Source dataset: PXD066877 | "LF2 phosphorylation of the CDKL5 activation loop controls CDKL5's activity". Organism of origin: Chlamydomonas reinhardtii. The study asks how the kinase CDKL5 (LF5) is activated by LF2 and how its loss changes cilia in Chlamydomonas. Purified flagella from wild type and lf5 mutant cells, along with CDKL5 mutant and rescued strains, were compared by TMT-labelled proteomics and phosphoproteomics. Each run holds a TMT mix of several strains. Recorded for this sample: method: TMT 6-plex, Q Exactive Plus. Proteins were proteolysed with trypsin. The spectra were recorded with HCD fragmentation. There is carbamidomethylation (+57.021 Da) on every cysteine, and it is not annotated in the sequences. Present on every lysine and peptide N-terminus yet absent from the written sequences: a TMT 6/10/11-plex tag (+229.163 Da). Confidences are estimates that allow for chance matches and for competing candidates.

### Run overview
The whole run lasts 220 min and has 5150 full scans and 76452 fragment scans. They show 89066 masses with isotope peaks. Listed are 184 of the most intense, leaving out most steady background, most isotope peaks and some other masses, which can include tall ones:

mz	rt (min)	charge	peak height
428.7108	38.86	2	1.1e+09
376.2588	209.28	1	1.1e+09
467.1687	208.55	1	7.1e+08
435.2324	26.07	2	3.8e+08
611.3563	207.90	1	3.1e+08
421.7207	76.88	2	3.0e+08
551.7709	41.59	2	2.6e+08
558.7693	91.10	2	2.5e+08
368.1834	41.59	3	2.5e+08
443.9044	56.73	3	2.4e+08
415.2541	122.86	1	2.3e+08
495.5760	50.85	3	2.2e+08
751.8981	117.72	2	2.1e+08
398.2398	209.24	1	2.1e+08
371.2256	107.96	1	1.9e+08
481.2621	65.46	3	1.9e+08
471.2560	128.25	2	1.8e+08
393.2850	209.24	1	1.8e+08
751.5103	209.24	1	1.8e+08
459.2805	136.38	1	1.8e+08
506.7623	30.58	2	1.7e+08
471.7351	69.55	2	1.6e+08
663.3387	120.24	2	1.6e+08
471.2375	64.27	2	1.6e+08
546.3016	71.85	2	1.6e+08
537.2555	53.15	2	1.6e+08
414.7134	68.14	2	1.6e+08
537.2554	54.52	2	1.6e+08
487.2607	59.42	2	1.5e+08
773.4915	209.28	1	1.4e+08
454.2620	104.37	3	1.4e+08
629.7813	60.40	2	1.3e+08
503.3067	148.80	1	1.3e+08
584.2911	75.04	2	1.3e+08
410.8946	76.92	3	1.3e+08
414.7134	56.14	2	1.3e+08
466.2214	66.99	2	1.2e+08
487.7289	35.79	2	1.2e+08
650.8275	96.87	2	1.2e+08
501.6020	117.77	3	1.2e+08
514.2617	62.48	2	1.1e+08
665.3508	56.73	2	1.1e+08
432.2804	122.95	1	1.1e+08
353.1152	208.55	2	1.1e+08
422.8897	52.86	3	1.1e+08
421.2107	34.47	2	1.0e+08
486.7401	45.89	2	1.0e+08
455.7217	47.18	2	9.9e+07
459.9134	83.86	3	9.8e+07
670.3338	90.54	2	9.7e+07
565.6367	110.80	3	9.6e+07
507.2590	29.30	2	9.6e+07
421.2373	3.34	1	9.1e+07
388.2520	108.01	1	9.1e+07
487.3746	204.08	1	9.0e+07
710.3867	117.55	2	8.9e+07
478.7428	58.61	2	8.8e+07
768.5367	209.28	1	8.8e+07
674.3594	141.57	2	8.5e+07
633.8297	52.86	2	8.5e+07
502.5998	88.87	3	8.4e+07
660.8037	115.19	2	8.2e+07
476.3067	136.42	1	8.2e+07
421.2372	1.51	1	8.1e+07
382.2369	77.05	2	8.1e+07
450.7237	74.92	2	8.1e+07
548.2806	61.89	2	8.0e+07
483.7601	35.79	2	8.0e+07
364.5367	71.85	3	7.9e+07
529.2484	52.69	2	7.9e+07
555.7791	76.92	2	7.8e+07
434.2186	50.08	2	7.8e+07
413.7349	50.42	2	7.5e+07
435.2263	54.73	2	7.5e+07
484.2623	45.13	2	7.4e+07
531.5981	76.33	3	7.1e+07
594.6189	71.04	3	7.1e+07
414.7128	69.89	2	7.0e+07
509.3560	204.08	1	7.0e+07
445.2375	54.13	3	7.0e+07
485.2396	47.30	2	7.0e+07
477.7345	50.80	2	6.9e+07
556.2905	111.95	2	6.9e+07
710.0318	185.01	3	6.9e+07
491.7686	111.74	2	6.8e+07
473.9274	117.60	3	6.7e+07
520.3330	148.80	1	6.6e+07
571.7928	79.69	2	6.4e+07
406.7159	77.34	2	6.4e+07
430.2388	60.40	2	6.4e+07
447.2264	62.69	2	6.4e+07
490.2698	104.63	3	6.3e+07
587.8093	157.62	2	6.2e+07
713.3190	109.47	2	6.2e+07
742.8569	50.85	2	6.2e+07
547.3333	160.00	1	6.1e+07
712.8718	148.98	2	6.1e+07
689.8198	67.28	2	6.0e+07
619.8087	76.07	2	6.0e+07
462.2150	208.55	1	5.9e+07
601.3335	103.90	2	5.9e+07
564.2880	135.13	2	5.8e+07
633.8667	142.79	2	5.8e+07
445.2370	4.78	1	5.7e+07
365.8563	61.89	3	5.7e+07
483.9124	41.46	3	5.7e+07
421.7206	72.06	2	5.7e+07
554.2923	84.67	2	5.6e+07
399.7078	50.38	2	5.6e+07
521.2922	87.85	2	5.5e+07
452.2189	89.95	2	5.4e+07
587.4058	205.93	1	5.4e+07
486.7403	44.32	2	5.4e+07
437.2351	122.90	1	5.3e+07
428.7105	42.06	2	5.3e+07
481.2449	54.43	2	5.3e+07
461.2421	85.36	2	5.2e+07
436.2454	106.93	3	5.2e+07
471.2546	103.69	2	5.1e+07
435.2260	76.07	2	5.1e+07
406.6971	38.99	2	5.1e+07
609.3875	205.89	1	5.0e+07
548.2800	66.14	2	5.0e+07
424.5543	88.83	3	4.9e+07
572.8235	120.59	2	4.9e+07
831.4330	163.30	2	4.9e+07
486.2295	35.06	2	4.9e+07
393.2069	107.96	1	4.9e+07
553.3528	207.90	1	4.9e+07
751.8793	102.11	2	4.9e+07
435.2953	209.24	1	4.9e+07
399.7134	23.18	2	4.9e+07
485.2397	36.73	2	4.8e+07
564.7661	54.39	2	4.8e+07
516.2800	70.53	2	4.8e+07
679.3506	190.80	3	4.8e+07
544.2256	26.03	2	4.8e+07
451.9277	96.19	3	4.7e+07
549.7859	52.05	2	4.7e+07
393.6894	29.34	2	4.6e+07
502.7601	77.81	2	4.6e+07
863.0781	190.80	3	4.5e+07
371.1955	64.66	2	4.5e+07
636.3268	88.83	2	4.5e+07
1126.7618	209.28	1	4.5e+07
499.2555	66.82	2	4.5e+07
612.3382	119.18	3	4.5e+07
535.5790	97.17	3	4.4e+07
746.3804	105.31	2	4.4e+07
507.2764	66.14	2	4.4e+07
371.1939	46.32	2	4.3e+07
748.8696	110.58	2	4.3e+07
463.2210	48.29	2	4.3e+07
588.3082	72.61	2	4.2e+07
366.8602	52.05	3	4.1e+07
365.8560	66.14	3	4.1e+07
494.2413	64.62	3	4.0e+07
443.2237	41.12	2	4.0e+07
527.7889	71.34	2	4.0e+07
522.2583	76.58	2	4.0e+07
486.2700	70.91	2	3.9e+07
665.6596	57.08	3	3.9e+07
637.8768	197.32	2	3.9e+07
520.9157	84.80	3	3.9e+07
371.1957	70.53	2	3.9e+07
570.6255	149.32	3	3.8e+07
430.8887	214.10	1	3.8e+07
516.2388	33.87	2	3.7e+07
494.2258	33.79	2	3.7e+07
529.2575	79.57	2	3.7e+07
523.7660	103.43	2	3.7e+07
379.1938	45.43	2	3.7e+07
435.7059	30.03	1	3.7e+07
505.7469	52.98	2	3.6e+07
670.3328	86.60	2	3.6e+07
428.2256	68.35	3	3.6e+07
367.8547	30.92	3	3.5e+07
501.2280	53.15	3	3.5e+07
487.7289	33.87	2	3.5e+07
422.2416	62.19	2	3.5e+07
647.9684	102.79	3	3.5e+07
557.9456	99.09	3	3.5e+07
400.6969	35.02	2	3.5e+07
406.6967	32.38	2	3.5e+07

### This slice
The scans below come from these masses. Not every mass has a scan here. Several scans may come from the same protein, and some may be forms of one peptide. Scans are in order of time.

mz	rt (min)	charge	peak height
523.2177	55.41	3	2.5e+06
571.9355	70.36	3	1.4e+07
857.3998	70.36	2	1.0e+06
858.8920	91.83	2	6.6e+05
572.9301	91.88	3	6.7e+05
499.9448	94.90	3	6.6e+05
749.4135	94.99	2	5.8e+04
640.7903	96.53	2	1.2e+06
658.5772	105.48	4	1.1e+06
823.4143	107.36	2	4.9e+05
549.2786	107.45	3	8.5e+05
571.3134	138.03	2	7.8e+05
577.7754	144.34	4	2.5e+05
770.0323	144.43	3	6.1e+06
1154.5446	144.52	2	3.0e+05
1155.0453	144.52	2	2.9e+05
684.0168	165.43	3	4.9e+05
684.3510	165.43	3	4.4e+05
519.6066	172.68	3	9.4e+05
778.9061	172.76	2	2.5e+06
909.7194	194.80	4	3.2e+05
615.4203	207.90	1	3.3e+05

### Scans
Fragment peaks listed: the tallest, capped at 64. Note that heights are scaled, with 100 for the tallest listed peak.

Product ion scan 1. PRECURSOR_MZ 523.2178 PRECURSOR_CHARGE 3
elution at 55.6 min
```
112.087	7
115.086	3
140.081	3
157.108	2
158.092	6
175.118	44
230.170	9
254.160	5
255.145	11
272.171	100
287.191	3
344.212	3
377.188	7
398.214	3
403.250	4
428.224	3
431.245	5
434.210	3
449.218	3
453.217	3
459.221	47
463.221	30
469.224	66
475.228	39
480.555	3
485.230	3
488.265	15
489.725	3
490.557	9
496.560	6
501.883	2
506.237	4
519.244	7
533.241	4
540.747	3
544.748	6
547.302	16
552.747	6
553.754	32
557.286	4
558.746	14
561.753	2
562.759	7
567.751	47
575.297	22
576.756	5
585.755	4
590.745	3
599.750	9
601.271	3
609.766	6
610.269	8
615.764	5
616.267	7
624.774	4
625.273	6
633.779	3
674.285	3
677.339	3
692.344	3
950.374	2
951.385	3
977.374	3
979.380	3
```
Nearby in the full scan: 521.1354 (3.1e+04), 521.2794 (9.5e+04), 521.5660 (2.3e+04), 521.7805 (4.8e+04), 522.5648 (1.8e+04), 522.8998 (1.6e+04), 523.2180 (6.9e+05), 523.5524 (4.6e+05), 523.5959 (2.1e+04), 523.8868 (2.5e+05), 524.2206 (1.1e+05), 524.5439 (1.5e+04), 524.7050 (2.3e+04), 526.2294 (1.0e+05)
Call: unassigned

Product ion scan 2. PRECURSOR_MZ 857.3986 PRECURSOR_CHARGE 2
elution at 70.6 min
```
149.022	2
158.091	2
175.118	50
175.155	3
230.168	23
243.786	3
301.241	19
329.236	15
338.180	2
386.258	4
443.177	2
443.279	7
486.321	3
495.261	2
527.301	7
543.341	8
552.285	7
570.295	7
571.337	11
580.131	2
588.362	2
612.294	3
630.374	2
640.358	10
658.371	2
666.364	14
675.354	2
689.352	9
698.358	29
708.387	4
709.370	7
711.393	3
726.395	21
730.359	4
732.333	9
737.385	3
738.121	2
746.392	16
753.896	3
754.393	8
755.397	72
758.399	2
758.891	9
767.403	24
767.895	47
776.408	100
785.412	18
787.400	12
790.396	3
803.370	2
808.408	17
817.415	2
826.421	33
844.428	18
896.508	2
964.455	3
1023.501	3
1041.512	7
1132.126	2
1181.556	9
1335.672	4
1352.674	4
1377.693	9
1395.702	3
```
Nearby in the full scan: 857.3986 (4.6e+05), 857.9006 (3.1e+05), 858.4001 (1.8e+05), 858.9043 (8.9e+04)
Call: VGGQSADGGM[Oxidation]PT[Phospho]RR, 90%; alternatively VGGQS[Phospho]ADGGM[Oxidation]PTRR, 10%
Same sequence; the site is what is uncertain.
Annotated peaks (best match):
175.118 y1
329.236 b1
386.258 b2
443.279 b3
571.337 b4
658.371 b5
844.428 b7
158.091 y1-NH3
640.358 b5-H2O
711.393 b6-H2O
826.421 b7-H2O
1041.512 b10-CH4SO
301.241 a1
543.341 a4
630.374 a5
808.408 precursor-H3PO4^2
230.168 tag ion

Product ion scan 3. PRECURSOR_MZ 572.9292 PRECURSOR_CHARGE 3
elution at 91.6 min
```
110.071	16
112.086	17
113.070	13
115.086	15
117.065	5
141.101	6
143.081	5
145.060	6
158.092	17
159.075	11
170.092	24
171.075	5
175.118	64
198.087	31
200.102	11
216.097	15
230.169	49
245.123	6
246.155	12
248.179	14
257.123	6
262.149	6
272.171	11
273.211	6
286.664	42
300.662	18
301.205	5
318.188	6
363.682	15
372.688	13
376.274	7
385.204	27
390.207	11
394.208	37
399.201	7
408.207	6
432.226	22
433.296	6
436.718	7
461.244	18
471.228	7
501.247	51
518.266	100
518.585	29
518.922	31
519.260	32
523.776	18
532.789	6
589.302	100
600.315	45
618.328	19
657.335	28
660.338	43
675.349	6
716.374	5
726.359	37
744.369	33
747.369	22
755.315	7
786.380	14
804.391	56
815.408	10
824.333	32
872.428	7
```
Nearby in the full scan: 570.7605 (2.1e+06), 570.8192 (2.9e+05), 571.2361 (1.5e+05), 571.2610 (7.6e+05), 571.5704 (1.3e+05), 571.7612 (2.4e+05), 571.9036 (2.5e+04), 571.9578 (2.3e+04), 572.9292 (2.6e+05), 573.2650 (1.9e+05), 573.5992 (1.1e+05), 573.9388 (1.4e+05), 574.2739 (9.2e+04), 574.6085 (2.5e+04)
Call: SDS[Phospho]VGSAGSAAGAQSR, 85%; alternatively SDSVGS[Phospho]AGSAAGAQSR, 10%
Same sequence; the site is what is uncertain.
Annotated peaks (best match):
175.118 y1
262.149 y2
390.207 y3
461.244 y4
518.266 y5
589.302 y6
660.338 y7
747.369 y8
804.391 y9
432.226 b2
755.315 b5
158.092 y1-NH3
245.123 y2-NH3
786.380 y9-H2O
501.247 b3-H3PO4
600.315 b4-H3PO4
657.335 b5-H3PO4
744.369 b6-H3PO4
824.333 b6-H2O
815.408 b7-H3PO4
872.428 b8-H3PO4
115.086 int(AA-CO)
117.065 int(GS-CO)
143.081 int(AA)
145.060 int(GS)
159.075 int(SA)
198.087 int(QS-H2O)
200.102 int(AQ)
216.097 int(QS)
257.123 int(GAQ)
112.086 imm. R-NH3
230.169 tag ion

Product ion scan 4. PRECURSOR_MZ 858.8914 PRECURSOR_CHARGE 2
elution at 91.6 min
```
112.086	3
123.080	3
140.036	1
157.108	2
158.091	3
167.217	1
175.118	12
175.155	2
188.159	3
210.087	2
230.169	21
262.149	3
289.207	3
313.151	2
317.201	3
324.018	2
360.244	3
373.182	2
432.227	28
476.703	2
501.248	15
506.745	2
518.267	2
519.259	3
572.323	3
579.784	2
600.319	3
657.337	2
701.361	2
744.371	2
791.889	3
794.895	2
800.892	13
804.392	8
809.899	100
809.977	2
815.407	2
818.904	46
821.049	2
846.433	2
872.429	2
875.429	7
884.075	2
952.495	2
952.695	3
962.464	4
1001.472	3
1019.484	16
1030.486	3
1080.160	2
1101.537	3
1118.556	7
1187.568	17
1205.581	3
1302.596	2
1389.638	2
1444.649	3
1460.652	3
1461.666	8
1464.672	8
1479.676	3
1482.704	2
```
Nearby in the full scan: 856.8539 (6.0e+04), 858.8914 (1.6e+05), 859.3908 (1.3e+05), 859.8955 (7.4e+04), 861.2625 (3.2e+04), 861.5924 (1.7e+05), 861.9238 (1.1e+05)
Same neutral mass as scan 3, at another charge and at about the same time. Shared peaks include scan 3's b2, y1, y2, y5 and y9.
Call: SDS[Phospho]VGSAGSAAGAQSR, 99%
Annotated peaks:
175.118 y1
262.149 y2
518.267 y5
804.392 y9
875.429 y10
962.464 y11
1019.484 y12
1118.556 y13
317.201 b1
432.227 b2
157.108 y1-H2O
158.091 y1-NH3
373.182 y3-NH3
1001.472 y12-H2O
1187.568 y14-H3PO4
1302.596 y15-H3PO4
501.248 b3-H3PO4
600.319 b4-H3PO4
657.337 b5-H3PO4
744.371 b6-H3PO4
815.407 b7-H3PO4
872.429 b8-H3PO4
1030.486 b10-H3PO4
1101.537 b11-H3PO4
289.207 a1
809.899 precursor-H3PO4^2
112.086 imm. R-NH3
230.169 tag ion

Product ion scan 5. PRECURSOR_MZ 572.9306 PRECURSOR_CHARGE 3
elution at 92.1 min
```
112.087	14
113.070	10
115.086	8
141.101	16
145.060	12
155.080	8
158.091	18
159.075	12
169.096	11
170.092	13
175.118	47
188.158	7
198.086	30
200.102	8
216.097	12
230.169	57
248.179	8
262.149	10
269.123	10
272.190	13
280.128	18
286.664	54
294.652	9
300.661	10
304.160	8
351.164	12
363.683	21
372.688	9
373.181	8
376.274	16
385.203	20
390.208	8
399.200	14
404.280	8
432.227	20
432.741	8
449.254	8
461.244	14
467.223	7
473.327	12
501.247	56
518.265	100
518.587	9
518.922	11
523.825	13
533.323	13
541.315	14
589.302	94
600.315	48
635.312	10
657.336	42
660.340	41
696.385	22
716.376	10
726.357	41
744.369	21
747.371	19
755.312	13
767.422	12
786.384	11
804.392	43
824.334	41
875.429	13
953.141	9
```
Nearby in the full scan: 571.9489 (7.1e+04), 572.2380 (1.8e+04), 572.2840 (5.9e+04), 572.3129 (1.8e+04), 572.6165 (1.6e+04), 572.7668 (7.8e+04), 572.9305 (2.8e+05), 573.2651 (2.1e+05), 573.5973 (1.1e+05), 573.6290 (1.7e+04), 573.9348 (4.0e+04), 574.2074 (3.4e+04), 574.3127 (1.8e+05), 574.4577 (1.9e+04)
The same neutral mass as scan 4, at another charge. Recurring here: that scan's b2, y1, y2, y5, y9 and y10.
Call: SDS[Phospho]VGSAGSAAGAQSR, 98%
Annotated peaks:
175.118 y1
262.149 y2
390.208 y3
461.244 y4
518.265 y5
589.302 y6
660.340 y7
747.371 y8
804.392 y9
875.429 y10
432.227 b2
755.312 b5
158.091 y1-NH3
373.181 y3-NH3
786.384 y9-H2O
501.247 b3-H3PO4
600.315 b4-H3PO4
657.336 b5-H3PO4
744.369 b6-H3PO4
824.334 b6-H2O
145.060 int(GS)
159.075 int(SA)
198.086 int(QS-H2O)
200.102 int(AQ)
216.097 int(QS)
112.087 imm. R-NH3
230.169 tag ion

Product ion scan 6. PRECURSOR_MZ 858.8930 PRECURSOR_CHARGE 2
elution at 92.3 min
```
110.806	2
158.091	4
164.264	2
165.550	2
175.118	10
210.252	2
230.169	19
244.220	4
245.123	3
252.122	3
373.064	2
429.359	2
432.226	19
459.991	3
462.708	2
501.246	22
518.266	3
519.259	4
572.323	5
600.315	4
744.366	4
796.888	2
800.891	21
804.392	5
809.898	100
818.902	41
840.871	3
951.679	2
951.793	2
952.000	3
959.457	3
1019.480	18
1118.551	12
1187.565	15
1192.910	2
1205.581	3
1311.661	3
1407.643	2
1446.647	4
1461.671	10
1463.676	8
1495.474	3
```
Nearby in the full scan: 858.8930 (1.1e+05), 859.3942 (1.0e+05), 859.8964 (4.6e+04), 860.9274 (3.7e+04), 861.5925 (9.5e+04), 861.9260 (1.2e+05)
Same neutral mass as scan 5, at another charge and at about the same time. Recurring here: that scan's b2, y1, y5 and y9.
Call: SDS[Phospho]VGSAGSAAGAQSR, 98%
Annotated peaks:
175.118 y1
518.266 y5
804.392 y9
1019.480 y12
1118.551 y13
432.226 b2
158.091 y1-NH3
245.123 y2-NH3
1187.565 y14-H3PO4
501.246 b3-H3PO4
600.315 b4-H3PO4
744.366 b6-H3PO4
959.457 b9-H3PO4
809.898 precursor-H3PO4^2
230.169 tag ion

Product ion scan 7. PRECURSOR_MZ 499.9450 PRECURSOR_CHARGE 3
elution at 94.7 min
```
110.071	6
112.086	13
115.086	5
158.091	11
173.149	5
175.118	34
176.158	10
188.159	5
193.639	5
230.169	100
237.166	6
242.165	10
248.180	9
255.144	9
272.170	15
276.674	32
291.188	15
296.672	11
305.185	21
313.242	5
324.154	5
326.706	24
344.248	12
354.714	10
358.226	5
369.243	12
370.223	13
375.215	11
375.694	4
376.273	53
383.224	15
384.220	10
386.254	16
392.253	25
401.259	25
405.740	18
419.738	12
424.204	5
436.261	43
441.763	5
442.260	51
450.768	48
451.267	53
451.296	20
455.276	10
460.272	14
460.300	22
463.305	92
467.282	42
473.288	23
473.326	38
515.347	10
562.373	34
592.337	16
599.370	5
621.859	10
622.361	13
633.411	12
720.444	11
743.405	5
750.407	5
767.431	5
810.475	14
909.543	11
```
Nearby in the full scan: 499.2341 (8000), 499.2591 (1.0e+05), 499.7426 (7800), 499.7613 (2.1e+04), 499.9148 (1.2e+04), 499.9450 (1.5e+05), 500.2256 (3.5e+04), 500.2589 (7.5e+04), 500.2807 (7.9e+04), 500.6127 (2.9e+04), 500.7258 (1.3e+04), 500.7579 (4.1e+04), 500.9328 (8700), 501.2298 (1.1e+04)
Call: RPS[Phospho]GASAVSK, 99%
Annotated peaks:
376.273 y1
463.305 y2
562.373 y3
633.411 y4
720.444 y5
193.639 b1^2
242.165 b2^2
276.674 b3-H3PO4^2
305.185 b4-H3PO4^2
767.431 b6-H3PO4
384.220 b6-H3PO4^2
424.204 b6-H2O^2
419.738 b7-H3PO4^2
467.282 precursor-H3PO4^3
112.086 imm. R-NH3
230.169 tag ion

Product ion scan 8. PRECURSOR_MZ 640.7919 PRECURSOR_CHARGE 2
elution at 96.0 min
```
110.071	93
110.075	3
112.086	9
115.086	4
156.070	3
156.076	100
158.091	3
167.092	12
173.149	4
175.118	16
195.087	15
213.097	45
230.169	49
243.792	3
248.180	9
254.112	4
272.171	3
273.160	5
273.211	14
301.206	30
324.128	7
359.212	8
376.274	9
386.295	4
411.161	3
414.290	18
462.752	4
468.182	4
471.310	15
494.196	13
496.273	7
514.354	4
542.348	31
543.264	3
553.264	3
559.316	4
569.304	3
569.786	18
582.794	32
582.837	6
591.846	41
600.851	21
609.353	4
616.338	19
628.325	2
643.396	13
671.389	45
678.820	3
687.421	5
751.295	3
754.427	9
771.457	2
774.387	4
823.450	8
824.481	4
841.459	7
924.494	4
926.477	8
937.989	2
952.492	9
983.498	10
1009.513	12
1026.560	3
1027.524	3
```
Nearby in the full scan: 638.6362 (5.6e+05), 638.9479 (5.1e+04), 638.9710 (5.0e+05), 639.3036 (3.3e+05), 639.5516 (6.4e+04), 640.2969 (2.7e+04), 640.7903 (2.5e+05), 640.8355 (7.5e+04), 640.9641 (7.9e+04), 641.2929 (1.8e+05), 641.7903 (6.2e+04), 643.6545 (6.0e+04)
Call: AIGAETS[Phospho]EGH, 70%; alternatively AIGAET[Phospho]SEGH, 30%
Same sequence; the site is what is uncertain.
Annotated peaks (best match):
156.076 y1
213.097 y2
301.206 b1
414.290 b2
471.310 b3
542.348 b4
671.389 b5
195.087 y2-H2O
324.128 y3-H2O
411.161 y4-H3PO4
754.427 b6-H2O
841.459 b7-H3PO4
1027.524 b9-H3PO4
273.211 a1
386.295 a2
514.354 a4
643.396 a5
110.071 imm. H
230.169 tag ion

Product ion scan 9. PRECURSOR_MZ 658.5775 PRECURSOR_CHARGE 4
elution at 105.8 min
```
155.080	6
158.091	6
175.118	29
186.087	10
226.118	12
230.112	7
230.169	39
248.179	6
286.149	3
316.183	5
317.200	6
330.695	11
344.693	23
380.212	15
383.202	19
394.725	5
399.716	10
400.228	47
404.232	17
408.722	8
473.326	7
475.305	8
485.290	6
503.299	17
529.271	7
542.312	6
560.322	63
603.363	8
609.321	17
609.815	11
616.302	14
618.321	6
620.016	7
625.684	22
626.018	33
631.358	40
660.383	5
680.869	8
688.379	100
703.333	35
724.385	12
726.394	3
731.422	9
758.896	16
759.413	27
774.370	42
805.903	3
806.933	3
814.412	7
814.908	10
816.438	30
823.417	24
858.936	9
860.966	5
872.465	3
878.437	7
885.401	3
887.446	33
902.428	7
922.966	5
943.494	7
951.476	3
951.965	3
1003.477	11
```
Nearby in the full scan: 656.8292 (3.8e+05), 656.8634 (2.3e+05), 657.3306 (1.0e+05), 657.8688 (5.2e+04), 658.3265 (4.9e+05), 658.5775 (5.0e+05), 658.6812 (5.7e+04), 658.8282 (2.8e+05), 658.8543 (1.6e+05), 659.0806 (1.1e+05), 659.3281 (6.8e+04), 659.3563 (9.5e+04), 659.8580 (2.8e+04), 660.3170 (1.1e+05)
Call: SSVGAGAGAES[Phospho]SKTQASSEPQR selected as M+1, 80%; alternatively SSVGAGAGAESS[Phospho]KTQASSEPQR selected as M+1, 15%
Same sequence; the site is what is uncertain.
Annotated peaks (best match):
175.118 y1
400.228 y3
529.271 y4
616.302 y5
703.333 y6
774.370 y7
902.428 y8
1003.477 y9
680.869 y10^2
724.385 y11^2
317.200 b1
404.232 b2
503.299 b3
560.322 b4
631.358 b5
688.379 b6
759.413 b7
816.438 b8
158.091 y1-NH3
286.149 y2-NH3
383.202 y3-NH3
885.401 y8-NH3
758.896 y12-H3PO4^2
823.417 y13-H3PO4^2
858.936 y14-H3PO4^2
887.446 y15-H3PO4^2
922.966 y16-H3PO4^2
951.476 y17-H3PO4^2
485.290 b3-H2O
542.312 b4-H2O
475.305 a3
603.363 a5
660.383 a6
731.422 a7
186.087 int(GAG)
226.118 int(PQ)
230.112 int(TQ)
230.169 tag ion

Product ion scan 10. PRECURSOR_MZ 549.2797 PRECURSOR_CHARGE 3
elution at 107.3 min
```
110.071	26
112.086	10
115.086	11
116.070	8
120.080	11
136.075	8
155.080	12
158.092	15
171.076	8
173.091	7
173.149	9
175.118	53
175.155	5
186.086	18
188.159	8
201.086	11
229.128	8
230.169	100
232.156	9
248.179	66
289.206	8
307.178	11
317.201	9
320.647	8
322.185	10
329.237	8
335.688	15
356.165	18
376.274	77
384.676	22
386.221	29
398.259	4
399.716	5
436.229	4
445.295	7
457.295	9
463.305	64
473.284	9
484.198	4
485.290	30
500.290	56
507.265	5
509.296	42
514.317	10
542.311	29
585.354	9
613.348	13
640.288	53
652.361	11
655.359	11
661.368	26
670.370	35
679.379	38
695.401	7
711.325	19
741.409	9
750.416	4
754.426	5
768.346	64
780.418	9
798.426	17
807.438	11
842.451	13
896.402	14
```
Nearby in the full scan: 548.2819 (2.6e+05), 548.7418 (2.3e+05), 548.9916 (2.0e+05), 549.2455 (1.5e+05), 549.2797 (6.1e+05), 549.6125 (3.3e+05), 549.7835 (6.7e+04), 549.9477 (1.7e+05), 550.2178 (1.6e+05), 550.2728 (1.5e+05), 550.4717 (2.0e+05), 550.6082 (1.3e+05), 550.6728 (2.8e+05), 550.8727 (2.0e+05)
Call: SS[Phospho]VGAGAGAESSK, 95%
Annotated peaks:
376.274 y1
463.305 y2
232.156 y2^2
679.379 y4
750.416 y5
807.438 y6
317.201 b1
484.198 b2
640.288 b4
711.325 b5
768.346 b6
896.402 b8
445.295 y2-H2O
661.368 y4-H2O
386.221 b2-H3PO4
485.290 b3-H3PO4
542.311 b4-H3PO4
613.348 b5-H3PO4
670.370 b6-H3PO4
741.409 b7-H3PO4
798.426 b8-H3PO4
289.206 a1
173.091 int(AE-CO)
186.086 int(GAG)
201.086 int(AE)
230.169 tag ion

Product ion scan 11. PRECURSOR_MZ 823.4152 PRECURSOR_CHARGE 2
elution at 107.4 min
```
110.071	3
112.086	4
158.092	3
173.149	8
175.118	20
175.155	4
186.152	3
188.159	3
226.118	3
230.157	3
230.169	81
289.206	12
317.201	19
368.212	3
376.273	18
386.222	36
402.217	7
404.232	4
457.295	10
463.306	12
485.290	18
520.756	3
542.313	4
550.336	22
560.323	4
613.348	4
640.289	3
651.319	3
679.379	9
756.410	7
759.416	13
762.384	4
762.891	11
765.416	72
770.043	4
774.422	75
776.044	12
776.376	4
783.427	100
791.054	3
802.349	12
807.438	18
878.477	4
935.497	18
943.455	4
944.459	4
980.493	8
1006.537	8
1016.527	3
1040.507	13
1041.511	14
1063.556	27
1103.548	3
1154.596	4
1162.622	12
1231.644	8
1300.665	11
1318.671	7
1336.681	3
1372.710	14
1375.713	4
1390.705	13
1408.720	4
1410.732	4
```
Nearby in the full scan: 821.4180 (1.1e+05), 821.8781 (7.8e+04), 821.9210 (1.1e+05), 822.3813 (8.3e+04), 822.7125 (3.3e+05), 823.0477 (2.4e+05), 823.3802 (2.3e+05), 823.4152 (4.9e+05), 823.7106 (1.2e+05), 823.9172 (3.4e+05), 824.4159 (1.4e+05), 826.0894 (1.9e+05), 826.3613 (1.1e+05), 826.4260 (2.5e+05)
Same neutral mass as scan 10, at another charge and at about the same time. Recurring here: that scan's b1, b4, y1, y2, y4 and y6.
Call: SS[Phospho]VGAGAGAESSK, 99%
Annotated peaks:
376.273 y1
463.306 y2
550.336 y3
679.379 y4
807.438 y6
878.477 y7
935.497 y8
1006.537 y9
1063.556 y10
1162.622 y11
317.201 b1
640.289 b4
1231.644 y12-H3PO4
386.222 b2-H3PO4
485.290 b3-H3PO4
542.313 b4-H3PO4
613.348 b5-H3PO4
289.206 a1
774.422 precursor-H3PO4^2
230.169 tag ion

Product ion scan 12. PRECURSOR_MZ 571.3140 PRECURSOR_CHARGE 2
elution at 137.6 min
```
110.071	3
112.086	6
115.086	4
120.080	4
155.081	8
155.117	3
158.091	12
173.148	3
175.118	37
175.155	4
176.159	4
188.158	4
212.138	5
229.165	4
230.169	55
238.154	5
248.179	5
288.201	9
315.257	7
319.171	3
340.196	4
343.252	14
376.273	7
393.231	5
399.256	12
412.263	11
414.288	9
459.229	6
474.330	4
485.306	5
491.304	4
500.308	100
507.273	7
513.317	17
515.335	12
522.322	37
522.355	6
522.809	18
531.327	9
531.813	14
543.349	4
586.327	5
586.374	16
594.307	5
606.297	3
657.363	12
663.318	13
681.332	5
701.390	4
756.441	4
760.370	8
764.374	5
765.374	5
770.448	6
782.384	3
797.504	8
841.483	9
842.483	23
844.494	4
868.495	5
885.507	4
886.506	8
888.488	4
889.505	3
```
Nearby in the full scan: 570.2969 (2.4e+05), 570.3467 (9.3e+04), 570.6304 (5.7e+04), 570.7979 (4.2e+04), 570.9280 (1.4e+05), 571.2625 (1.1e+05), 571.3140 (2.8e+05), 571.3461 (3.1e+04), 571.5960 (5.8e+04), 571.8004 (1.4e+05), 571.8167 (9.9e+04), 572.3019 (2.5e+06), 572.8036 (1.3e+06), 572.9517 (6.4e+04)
Call: LATATS[Phospho]LR, 60%; alternatively LATAT[Phospho]SLR, 20%
Same sequence; the site is what is uncertain.
Annotated peaks (best match):
175.118 y1
288.201 y2
343.252 b1
414.288 b2
515.335 b3
586.374 b4
158.091 y1-NH3
701.390 y7-H3PO4
756.441 b6-H3PO4
315.257 a1
522.322 precursor-H3PO4^2
112.086 imm. R-NH3
230.169 tag ion

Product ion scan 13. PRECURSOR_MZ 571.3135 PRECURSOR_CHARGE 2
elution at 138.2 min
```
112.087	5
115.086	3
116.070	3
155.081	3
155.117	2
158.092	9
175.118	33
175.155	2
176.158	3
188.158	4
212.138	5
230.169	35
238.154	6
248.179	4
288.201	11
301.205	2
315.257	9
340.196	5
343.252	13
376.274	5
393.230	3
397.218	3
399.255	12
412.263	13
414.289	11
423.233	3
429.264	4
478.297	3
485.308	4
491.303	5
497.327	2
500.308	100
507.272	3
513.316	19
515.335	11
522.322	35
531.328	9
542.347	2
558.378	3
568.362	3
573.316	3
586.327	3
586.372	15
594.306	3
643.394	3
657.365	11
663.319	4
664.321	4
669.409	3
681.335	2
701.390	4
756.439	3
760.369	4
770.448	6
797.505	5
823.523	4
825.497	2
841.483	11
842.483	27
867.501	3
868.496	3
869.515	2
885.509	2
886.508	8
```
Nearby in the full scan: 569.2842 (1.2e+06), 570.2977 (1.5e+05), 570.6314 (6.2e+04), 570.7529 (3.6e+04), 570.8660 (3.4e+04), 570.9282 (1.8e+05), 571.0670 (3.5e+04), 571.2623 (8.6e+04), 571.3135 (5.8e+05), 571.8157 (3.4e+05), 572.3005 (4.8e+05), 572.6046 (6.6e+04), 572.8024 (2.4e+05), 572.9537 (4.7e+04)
Call: LATATS[Phospho]LR, 65%; alternatively LATAT[Phospho]SLR, 25%
Same sequence; the site is what is uncertain.
Annotated peaks (best match):
175.118 y1
288.201 y2
343.252 b1
414.289 b2
515.335 b3
586.372 b4
158.092 y1-NH3
701.390 y7-H3PO4
497.327 b3-H2O
568.362 b4-H2O
669.409 b5-H2O
756.439 b6-H3PO4
315.257 a1
558.378 a4
522.322 precursor-H3PO4^2
112.087 imm. R-NH3
230.169 tag ion

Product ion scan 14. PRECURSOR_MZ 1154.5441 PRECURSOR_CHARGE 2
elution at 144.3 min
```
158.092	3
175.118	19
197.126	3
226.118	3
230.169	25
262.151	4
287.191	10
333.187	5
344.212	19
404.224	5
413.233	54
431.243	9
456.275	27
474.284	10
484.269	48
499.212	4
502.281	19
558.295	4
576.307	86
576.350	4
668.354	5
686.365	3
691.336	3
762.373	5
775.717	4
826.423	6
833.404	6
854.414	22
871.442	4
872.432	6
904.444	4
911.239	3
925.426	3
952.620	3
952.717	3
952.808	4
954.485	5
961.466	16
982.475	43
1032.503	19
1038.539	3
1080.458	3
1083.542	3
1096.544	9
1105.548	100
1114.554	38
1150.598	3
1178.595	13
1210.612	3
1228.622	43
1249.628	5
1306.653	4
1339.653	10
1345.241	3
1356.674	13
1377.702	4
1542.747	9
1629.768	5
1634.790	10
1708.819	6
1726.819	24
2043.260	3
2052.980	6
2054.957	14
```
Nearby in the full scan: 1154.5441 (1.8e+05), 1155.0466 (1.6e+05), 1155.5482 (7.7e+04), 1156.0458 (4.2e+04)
Call: GGS[Phospho]APSGEQPVAGAAADATAASR, 65%; alternatively GGSAPS[Phospho]GEQPVAGAAADATAASR, 35%
Same sequence; the site is what is uncertain.
Annotated peaks (best match):
175.118 y1
262.151 y2
333.187 y3
404.224 y4
576.307 y6
691.336 y7
762.373 y8
833.404 y9
904.444 y10
961.466 y11
1032.503 y12
1228.622 y14
1356.674 y15
1542.747 y17
1629.768 y18
1726.819 y19
287.191 b1
344.212 b2
1080.458 b9
158.092 y1-NH3
558.295 y6-H2O
1114.554 y13-NH3
1210.612 y14-H2O
1339.653 y15-NH3
1708.819 y19-H2O
413.233 b3-H3PO4
484.269 b4-H3PO4
668.354 b6-H3PO4
854.414 b8-H3PO4
982.475 b9-H3PO4
1178.595 b11-H3PO4
1249.628 b12-H3PO4
1306.653 b13-H3PO4
1377.702 b14-H3PO4
1634.790 b17-H3PO4
1105.548 precursor-H3PO4^2
197.126 int(PV)
226.118 int(QP)
499.212 int(PSGEQ)
230.169 tag ion

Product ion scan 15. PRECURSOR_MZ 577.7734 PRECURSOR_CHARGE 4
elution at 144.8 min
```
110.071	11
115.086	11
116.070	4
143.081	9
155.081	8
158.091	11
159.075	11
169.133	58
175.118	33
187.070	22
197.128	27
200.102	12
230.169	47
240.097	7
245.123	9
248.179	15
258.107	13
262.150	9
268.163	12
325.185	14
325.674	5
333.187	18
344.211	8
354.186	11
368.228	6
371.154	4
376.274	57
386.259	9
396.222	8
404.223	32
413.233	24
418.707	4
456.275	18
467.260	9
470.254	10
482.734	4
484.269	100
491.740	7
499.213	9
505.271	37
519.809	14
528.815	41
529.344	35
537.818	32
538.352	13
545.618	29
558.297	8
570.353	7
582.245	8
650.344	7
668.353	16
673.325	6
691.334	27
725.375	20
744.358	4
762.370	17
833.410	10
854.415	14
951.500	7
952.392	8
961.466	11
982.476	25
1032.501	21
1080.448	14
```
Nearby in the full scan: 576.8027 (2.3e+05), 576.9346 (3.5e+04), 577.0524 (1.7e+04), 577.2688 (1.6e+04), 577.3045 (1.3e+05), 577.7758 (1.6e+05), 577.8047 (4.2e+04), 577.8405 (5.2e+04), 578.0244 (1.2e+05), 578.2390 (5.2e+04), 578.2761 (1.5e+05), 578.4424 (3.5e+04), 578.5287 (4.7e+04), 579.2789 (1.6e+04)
Call: GGS[Phospho]APSGEQPVAGAAADATAASR, 99%
Annotated peaks:
175.118 y1
262.150 y2
333.187 y3
404.223 y4
505.271 y5
691.334 y7
762.370 y8
833.410 y9
961.466 y11
1032.501 y12
344.211 b2
582.245 b4
952.392 b8
1080.448 b9
158.091 y1-NH3
245.123 y2-NH3
558.297 y6-H2O
673.325 y7-H2O
744.358 y8-H2O
413.233 b3-H3PO4
484.269 b4-H3PO4
668.353 b6-H3PO4
725.375 b7-H3PO4
854.415 b8-H3PO4
982.476 b9-H3PO4
115.086 int(AA-CO)
143.081 int(AA)
159.075 int(AS)
169.133 int(PV-CO)
187.070 int(GE)
197.128 int(PV)
200.102 int(AGA)
240.097 int(EQ-H2O)
258.107 int(EQ)
268.163 int(PVA)
325.185 int(QPV)
371.154 int(PSGE)
396.222 int(QPVA)
467.260 int(PVAGAA)
499.213 int(PSGEQ)
230.169 tag ion

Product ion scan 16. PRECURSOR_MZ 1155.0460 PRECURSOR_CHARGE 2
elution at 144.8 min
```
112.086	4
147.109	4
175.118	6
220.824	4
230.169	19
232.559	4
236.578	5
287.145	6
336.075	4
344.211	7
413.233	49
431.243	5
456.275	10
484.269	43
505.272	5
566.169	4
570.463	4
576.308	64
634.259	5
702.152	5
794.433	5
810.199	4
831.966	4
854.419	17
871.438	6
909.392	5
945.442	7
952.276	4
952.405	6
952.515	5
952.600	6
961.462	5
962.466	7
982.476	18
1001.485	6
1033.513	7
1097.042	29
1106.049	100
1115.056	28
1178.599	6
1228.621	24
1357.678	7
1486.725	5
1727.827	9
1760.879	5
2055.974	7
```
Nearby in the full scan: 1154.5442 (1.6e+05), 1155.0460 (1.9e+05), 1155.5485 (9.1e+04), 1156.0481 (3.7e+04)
Call: GGS[Phospho]APSGEQPVAGAAADATAASR selected as M+1, 95%
Annotated peaks:
175.118 y1
505.272 y5
576.308 y6
961.462 y11
1228.621 y14
344.211 b2
952.405 b8
962.466 y22-H3PO4^2
413.233 b3-H3PO4
484.269 b4-H3PO4
854.419 b8-H3PO4
982.476 b9-H3PO4
1178.599 b11-H3PO4
112.086 imm. R-NH3
230.169 tag ion

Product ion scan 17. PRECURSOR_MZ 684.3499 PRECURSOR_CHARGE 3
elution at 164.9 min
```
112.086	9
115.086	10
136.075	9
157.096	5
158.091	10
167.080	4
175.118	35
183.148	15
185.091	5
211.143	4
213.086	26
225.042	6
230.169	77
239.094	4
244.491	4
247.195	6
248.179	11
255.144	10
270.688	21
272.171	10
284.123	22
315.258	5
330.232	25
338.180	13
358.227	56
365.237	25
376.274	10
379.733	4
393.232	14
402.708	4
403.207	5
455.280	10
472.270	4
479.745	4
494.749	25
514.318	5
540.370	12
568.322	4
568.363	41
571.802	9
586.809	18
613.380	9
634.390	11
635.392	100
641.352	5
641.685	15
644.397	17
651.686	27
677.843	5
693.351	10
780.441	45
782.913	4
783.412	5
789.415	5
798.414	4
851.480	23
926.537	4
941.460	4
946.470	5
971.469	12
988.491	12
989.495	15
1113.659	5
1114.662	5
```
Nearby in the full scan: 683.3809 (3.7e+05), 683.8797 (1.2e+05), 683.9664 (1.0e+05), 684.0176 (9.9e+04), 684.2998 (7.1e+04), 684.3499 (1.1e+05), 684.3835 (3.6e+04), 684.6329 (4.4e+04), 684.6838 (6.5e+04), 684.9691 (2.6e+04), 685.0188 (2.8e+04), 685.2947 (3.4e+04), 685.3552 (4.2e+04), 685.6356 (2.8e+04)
Call: QPIPDALPSPGRS[Phospho]SYR selected as M+1, 45%; alternatively QPIPDALPSPGRSS[Phospho]YR selected as M+1, 45%; alternatively QPIPDALPS[Phospho]PGRSSYR selected as M+1, 5%
Same sequence; the site is what is uncertain.
Annotated peaks (best match):
175.118 y1
338.180 y2
358.227 b1
455.280 b2
568.363 b3
780.441 b5
851.480 b6
158.091 y1-NH3
402.708 y7-H3PO4^2
988.491 y9-H3PO4
494.749 y9-H3PO4^2
586.809 y11-H3PO4^2
330.232 a1
540.370 a3
284.123 int(PDA)
112.086 imm. R-NH3
136.075 imm. Y
230.169 tag ion
403.207 y7-H3PO4^2 isotope
989.495 y9-H3PO4 isotope

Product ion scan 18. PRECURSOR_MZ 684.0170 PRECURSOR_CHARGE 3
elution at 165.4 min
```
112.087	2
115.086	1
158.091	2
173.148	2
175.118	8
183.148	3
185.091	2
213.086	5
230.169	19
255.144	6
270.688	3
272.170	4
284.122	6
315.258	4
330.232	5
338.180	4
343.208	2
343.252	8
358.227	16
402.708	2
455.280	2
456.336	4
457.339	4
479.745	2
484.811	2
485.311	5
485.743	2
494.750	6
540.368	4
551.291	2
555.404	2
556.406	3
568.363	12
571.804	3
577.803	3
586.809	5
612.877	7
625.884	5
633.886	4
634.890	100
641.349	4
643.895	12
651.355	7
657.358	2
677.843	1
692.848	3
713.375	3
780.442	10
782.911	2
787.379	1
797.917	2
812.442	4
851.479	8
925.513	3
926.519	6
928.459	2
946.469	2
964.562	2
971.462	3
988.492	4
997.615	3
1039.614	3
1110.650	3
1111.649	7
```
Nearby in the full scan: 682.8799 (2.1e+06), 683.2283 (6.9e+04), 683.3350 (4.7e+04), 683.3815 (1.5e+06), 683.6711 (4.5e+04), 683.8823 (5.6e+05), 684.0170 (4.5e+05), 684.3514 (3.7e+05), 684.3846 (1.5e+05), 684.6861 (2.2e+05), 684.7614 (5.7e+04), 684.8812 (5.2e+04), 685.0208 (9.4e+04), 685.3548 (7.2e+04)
Call: QPIPDALPSPGRS[Phospho]SYR, 45%; alternatively QPIPDALPSPGRSS[Phospho]YR, 35%; alternatively QPIPDALPS[Phospho]PGRSSYR, 15%
Same sequence; the site is what is uncertain.
Annotated peaks (best match):
175.118 y1
338.180 y2
358.227 b1
455.280 b2
568.363 b3
780.442 b5
851.479 b6
964.562 b7
158.091 y1-NH3
402.708 y7-H3PO4^2
988.492 y9-H3PO4
494.750 y9-H3PO4^2
551.291 y10-H3PO4^2
586.809 y11-H3PO4^2
692.848 y13-H3PO4^2
797.917 y15-H3PO4^2
330.232 a1
540.368 a3
651.355 precursor-H3PO4^3
284.122 int(PDA)
112.087 imm. R-NH3
230.169 tag ion

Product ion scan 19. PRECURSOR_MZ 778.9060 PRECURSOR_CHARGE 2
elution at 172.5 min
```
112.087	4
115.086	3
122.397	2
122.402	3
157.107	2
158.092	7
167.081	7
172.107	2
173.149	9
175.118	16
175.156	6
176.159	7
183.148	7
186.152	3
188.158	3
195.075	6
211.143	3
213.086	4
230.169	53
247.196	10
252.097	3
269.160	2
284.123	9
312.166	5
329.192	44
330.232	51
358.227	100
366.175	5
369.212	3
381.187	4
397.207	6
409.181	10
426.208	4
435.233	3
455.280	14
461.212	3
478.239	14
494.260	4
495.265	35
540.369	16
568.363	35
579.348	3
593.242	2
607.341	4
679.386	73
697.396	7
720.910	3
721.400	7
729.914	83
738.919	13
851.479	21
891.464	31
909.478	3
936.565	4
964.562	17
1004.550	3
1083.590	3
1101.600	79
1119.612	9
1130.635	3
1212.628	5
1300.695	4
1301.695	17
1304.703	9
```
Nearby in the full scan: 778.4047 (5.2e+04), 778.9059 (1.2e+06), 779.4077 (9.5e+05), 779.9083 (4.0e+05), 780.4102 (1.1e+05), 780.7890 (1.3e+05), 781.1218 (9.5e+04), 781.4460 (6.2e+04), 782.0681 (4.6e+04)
Call: QPIPDALPS[Phospho]PGR, 99%
Annotated peaks:
175.118 y1
329.192 y3
593.242 y5
358.227 b1
455.280 b2
568.363 b3
851.479 b6
964.562 b7
157.107 y1-H2O
158.092 y1-NH3
312.166 y3-NH3
495.265 y5-H3PO4
679.386 y7-H3PO4
891.464 y9-H3PO4
1004.550 y10-H3PO4
1101.600 y11-H3PO4
1130.635 b9-H3PO4
330.232 a1
540.369 a3
936.565 a7
729.914 precursor-H3PO4^2
183.148 int(PI-CO)
211.143 int(PI)
213.086 int(PD)
284.123 int(PDA)
397.207 int(IPDA)
494.260 int(PIPDA)
607.341 int(PIPDAL)
112.087 imm. R-NH3
230.169 tag ion

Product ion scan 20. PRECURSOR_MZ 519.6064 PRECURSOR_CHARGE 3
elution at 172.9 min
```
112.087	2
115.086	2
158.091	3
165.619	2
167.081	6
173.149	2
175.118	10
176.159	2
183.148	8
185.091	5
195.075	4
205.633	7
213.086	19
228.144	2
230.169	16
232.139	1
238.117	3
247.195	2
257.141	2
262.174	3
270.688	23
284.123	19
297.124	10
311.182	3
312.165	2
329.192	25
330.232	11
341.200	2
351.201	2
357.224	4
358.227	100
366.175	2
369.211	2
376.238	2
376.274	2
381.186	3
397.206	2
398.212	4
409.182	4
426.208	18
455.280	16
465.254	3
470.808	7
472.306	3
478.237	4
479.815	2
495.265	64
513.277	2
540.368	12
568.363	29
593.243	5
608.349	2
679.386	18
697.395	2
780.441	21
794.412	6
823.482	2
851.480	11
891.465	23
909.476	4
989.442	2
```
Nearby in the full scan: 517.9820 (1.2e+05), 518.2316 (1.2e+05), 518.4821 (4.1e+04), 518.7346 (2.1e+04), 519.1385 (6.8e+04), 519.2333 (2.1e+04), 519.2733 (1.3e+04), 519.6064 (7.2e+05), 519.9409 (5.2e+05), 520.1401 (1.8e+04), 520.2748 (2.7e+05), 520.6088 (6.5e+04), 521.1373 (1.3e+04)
Same neutral mass as scan 19, at another charge and at about the same time. The peaks in common include scan 19's b1, b2, b3, b6, y1, y3 and y5.
Call: QPIPDALPS[Phospho]PGR, 99%
Annotated peaks:
175.118 y1
232.139 y2
329.192 y3
593.243 y5
297.124 y5^2
989.442 y9
358.227 b1
455.280 b2
568.363 b3
780.441 b5
851.480 b6
158.091 y1-NH3
311.182 y3-H2O
312.165 y3-NH3
398.212 y4-H3PO4
495.265 y5-H3PO4
608.349 y6-H3PO4
679.386 y7-H3PO4
794.412 y8-H3PO4
891.465 y9-H3PO4
330.232 a1
540.368 a3
823.482 a6
185.091 int(PD-CO)
213.086 int(PD)
284.123 int(PDA)
397.206 int(IPDA)
112.087 imm. R-NH3
230.169 tag ion

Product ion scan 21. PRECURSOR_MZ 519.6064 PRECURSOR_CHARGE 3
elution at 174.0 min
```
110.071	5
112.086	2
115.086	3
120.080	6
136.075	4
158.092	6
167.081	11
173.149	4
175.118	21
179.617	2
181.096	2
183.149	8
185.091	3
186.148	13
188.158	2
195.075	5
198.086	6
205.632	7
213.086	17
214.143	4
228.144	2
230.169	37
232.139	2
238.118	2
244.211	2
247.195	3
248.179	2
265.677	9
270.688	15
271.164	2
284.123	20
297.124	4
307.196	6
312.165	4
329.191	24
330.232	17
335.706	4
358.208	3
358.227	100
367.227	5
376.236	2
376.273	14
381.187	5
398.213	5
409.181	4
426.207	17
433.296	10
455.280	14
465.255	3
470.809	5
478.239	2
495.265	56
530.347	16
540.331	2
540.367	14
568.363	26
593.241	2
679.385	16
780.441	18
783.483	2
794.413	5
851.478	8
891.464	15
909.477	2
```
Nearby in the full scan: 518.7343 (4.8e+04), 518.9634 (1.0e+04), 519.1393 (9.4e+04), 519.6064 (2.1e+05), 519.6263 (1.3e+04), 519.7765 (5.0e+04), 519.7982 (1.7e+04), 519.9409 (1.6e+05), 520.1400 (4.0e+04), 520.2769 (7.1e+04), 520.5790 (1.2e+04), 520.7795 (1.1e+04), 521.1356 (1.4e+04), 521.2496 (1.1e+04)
Same precursor as scan 20. The peaks in common include that scan's b3, b5, b6, y1, y2, y3, y5 and y5^2.
Call: QPIPDALPS[Phospho]PGR, 99%
Annotated peaks:
175.118 y1
232.139 y2
329.191 y3
593.241 y5
297.124 y5^2
358.227 b1
455.280 b2
568.363 b3
780.441 b5
851.478 b6
158.092 y1-NH3
312.165 y3-NH3
398.213 y4-H3PO4
495.265 y5-H3PO4
679.385 y7-H3PO4
794.413 y8-H3PO4
891.464 y9-H3PO4
330.232 a1
540.367 a3
185.091 int(PD-CO)
213.086 int(PD)
284.123 int(PDA)
112.086 imm. R-NH3
230.169 tag ion

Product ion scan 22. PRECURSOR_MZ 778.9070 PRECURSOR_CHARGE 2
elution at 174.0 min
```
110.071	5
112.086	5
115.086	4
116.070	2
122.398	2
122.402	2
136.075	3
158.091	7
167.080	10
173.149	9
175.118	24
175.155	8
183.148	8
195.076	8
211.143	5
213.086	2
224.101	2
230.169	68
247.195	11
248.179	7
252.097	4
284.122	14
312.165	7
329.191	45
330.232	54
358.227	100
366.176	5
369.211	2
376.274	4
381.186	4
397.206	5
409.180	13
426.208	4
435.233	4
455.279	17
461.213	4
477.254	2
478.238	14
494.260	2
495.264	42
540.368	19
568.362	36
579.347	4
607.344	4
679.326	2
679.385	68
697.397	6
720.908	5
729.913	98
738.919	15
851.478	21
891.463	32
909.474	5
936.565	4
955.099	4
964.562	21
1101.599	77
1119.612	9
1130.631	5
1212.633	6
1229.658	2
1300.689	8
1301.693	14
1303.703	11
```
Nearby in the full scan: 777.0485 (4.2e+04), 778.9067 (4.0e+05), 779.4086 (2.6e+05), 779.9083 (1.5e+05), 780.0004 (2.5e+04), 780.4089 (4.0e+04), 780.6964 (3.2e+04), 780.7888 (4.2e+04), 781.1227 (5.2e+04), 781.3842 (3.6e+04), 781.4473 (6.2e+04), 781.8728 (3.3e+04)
Same precursor as scan 19, but 2 min later. Shared peaks include scan 19's b1, b2, b3, b6, b7, y1 and y3.
Call: QPIPDALPS[Phospho]PGR, 99%
Annotated peaks:
175.118 y1
329.191 y3
358.227 b1
455.279 b2
568.362 b3
851.478 b6
964.562 b7
158.091 y1-NH3
312.165 y3-NH3
495.264 y5-H3PO4
679.385 y7-H3PO4
891.463 y9-H3PO4
1101.599 y11-H3PO4
1130.631 b9-H3PO4
330.232 a1
540.368 a3
936.565 a7
729.913 precursor-H3PO4^2
183.148 int(PI-CO)
211.143 int(PI)
213.086 int(PD)
284.122 int(PDA)
397.206 int(IPDA)
494.260 int(PIPDA)
607.344 int(PIPDAL)
112.086 imm. R-NH3
230.169 tag ion

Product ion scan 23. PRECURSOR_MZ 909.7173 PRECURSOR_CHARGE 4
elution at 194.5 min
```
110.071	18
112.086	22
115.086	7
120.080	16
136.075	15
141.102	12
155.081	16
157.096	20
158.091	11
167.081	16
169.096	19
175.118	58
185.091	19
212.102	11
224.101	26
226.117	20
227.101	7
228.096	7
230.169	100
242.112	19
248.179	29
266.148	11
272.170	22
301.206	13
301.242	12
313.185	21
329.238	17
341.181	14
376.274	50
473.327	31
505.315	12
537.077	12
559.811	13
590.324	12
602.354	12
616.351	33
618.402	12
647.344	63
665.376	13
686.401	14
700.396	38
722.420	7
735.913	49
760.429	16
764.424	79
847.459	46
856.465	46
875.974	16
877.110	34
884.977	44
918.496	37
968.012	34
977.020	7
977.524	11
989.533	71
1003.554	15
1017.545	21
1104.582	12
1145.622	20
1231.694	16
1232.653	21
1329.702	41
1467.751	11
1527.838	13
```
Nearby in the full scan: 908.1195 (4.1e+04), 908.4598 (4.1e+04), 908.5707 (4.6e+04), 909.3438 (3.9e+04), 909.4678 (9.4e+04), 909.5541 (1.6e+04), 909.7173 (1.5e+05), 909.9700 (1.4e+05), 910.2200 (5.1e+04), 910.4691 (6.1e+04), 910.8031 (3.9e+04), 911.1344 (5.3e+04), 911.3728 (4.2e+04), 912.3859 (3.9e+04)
Call: VASAGRPSYLPAAGPSGPSVSS[Phospho]PSGVAASLGSTLNR selected as M+1, 60%; alternatively VASAGRPSYLPAAGPSGPS[Phospho]VSSPSGVAASLGSTLNR selected as M+1, 25%; alternatively VASAGRPSYLPAAGPSGPSVS[Phospho]SPSGVAASLGSTLNR selected as M+1, 10%
Same sequence; the site is what is uncertain.
Annotated peaks (best match):
175.118 y1
590.324 y5
647.344 y6
760.429 y7
847.459 y8
918.496 y9
989.533 y10
1145.622 y12
1232.653 y13
1329.702 y14
329.238 b1
559.811 b9^2
1231.694 b10
616.351 b10^2
700.396 b12^2
735.913 b13^2
1527.838 b14
764.424 b14^2
856.465 b16^2
884.977 b17^2
977.020 b19^2
158.091 y1-NH3
875.974 b17-H2O^2
968.012 b19-H2O^2
1017.545 b20-H2O^2
1104.582 b22-H3PO4^2
301.242 a1
141.102 int(PA-CO)
155.081 int(GP)
157.096 int(GV)
167.081 int(PS-H2O)
169.096 int(PA)
185.091 int(PS)
224.101 int(GPS-H2O)
226.117 int(AGP)
242.112 int(GPS)
341.181 int(GPSV)
112.086 imm. R-NH3
136.075 imm. Y
230.169 tag ion
977.524 b19^2 isotope

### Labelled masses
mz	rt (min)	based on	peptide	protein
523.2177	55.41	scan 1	unlabelled	-
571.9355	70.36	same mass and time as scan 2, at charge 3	VGGQSADGGM[Oxidation]PT[Phospho]RR (site uncertain)	Uncharacterized protein (A0A2K3DTQ6)
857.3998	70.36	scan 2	VGGQSADGGM[Oxidation]PT[Phospho]RR (site uncertain)	Uncharacterized protein (A0A2K3DTQ6)
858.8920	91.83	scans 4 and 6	SDS[Phospho]VGSAGSAAGAQSR	Uncharacterized protein (A0A2K3DTQ6)
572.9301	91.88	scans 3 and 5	SDS[Phospho]VGSAGSAAGAQSR	Uncharacterized protein (A0A2K3DTQ6)
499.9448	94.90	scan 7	RPS[Phospho]GASAVSK	Uncharacterized protein (A0A2K3DTQ6)
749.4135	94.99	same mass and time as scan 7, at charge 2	RPS[Phospho]GASAVSK	Uncharacterized protein (A0A2K3DTQ6)
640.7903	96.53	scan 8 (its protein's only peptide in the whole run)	AIGAETS[Phospho]EGH (site uncertain)	ABC transporter domain-containing protein (A0A2K3CQA6) (rests on one peptide)
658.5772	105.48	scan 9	SSVGAGAGAES[Phospho]SKTQASSEPQR selected as M+1 (site uncertain)	Uncharacterized protein (A0A2K3DTQ6)
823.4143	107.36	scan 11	SS[Phospho]VGAGAGAESSK	Uncharacterized protein (A0A2K3DTQ6)
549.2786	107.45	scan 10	SS[Phospho]VGAGAGAESSK	Uncharacterized protein (A0A2K3DTQ6)
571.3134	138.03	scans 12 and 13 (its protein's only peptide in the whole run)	LATATS[Phospho]LR (site uncertain)	Protein kinase domain-containing protein (A0A2K3DE59) (rests on one peptide)
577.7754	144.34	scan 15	GGS[Phospho]APSGEQPVAGAAADATAASR	Uncharacterized protein (A0A2K3DTQ6)
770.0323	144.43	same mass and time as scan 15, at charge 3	GGS[Phospho]APSGEQPVAGAAADATAASR	Uncharacterized protein (A0A2K3DTQ6)
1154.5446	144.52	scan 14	GGS[Phospho]APSGEQPVAGAAADATAASR (site uncertain)	Uncharacterized protein (A0A2K3DTQ6)
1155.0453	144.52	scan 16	GGS[Phospho]APSGEQPVAGAAADATAASR selected as M+1	Uncharacterized protein (A0A2K3DTQ6)
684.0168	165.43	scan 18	QPIPDALPSPGRS[Phospho]SYR (site uncertain)	Uncharacterized protein (A0A2K3DTQ6)
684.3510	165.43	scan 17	QPIPDALPSPGRS[Phospho]SYR selected as M+1 (site uncertain)	Uncharacterized protein (A0A2K3DTQ6)
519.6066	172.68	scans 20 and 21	QPIPDALPS[Phospho]PGR	Uncharacterized protein (A0A2K3DTQ6)
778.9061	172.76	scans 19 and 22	QPIPDALPS[Phospho]PGR	Uncharacterized protein (A0A2K3DTQ6)
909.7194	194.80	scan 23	VASAGRPSYLPAAGPSGPSVSS[Phospho]PSGVAASLGSTLNR selected as M+1 (site uncertain)	Uncharacterized protein (A0A2K3DTQ6)
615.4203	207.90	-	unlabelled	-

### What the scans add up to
- Scans 2, 3, 4, 5, 6, 7, 9, 10, 11, 14, 15, 16, 17, 18, 19, 20, 21, 22 and 23: 9 peptides of Uncharacterized protein (CHLRE_04g216000v5, A0A2K3DTQ6). These scans cover residues 422-435, 453-468, 570-605, 703-747 and 791-816 of its 897 residues.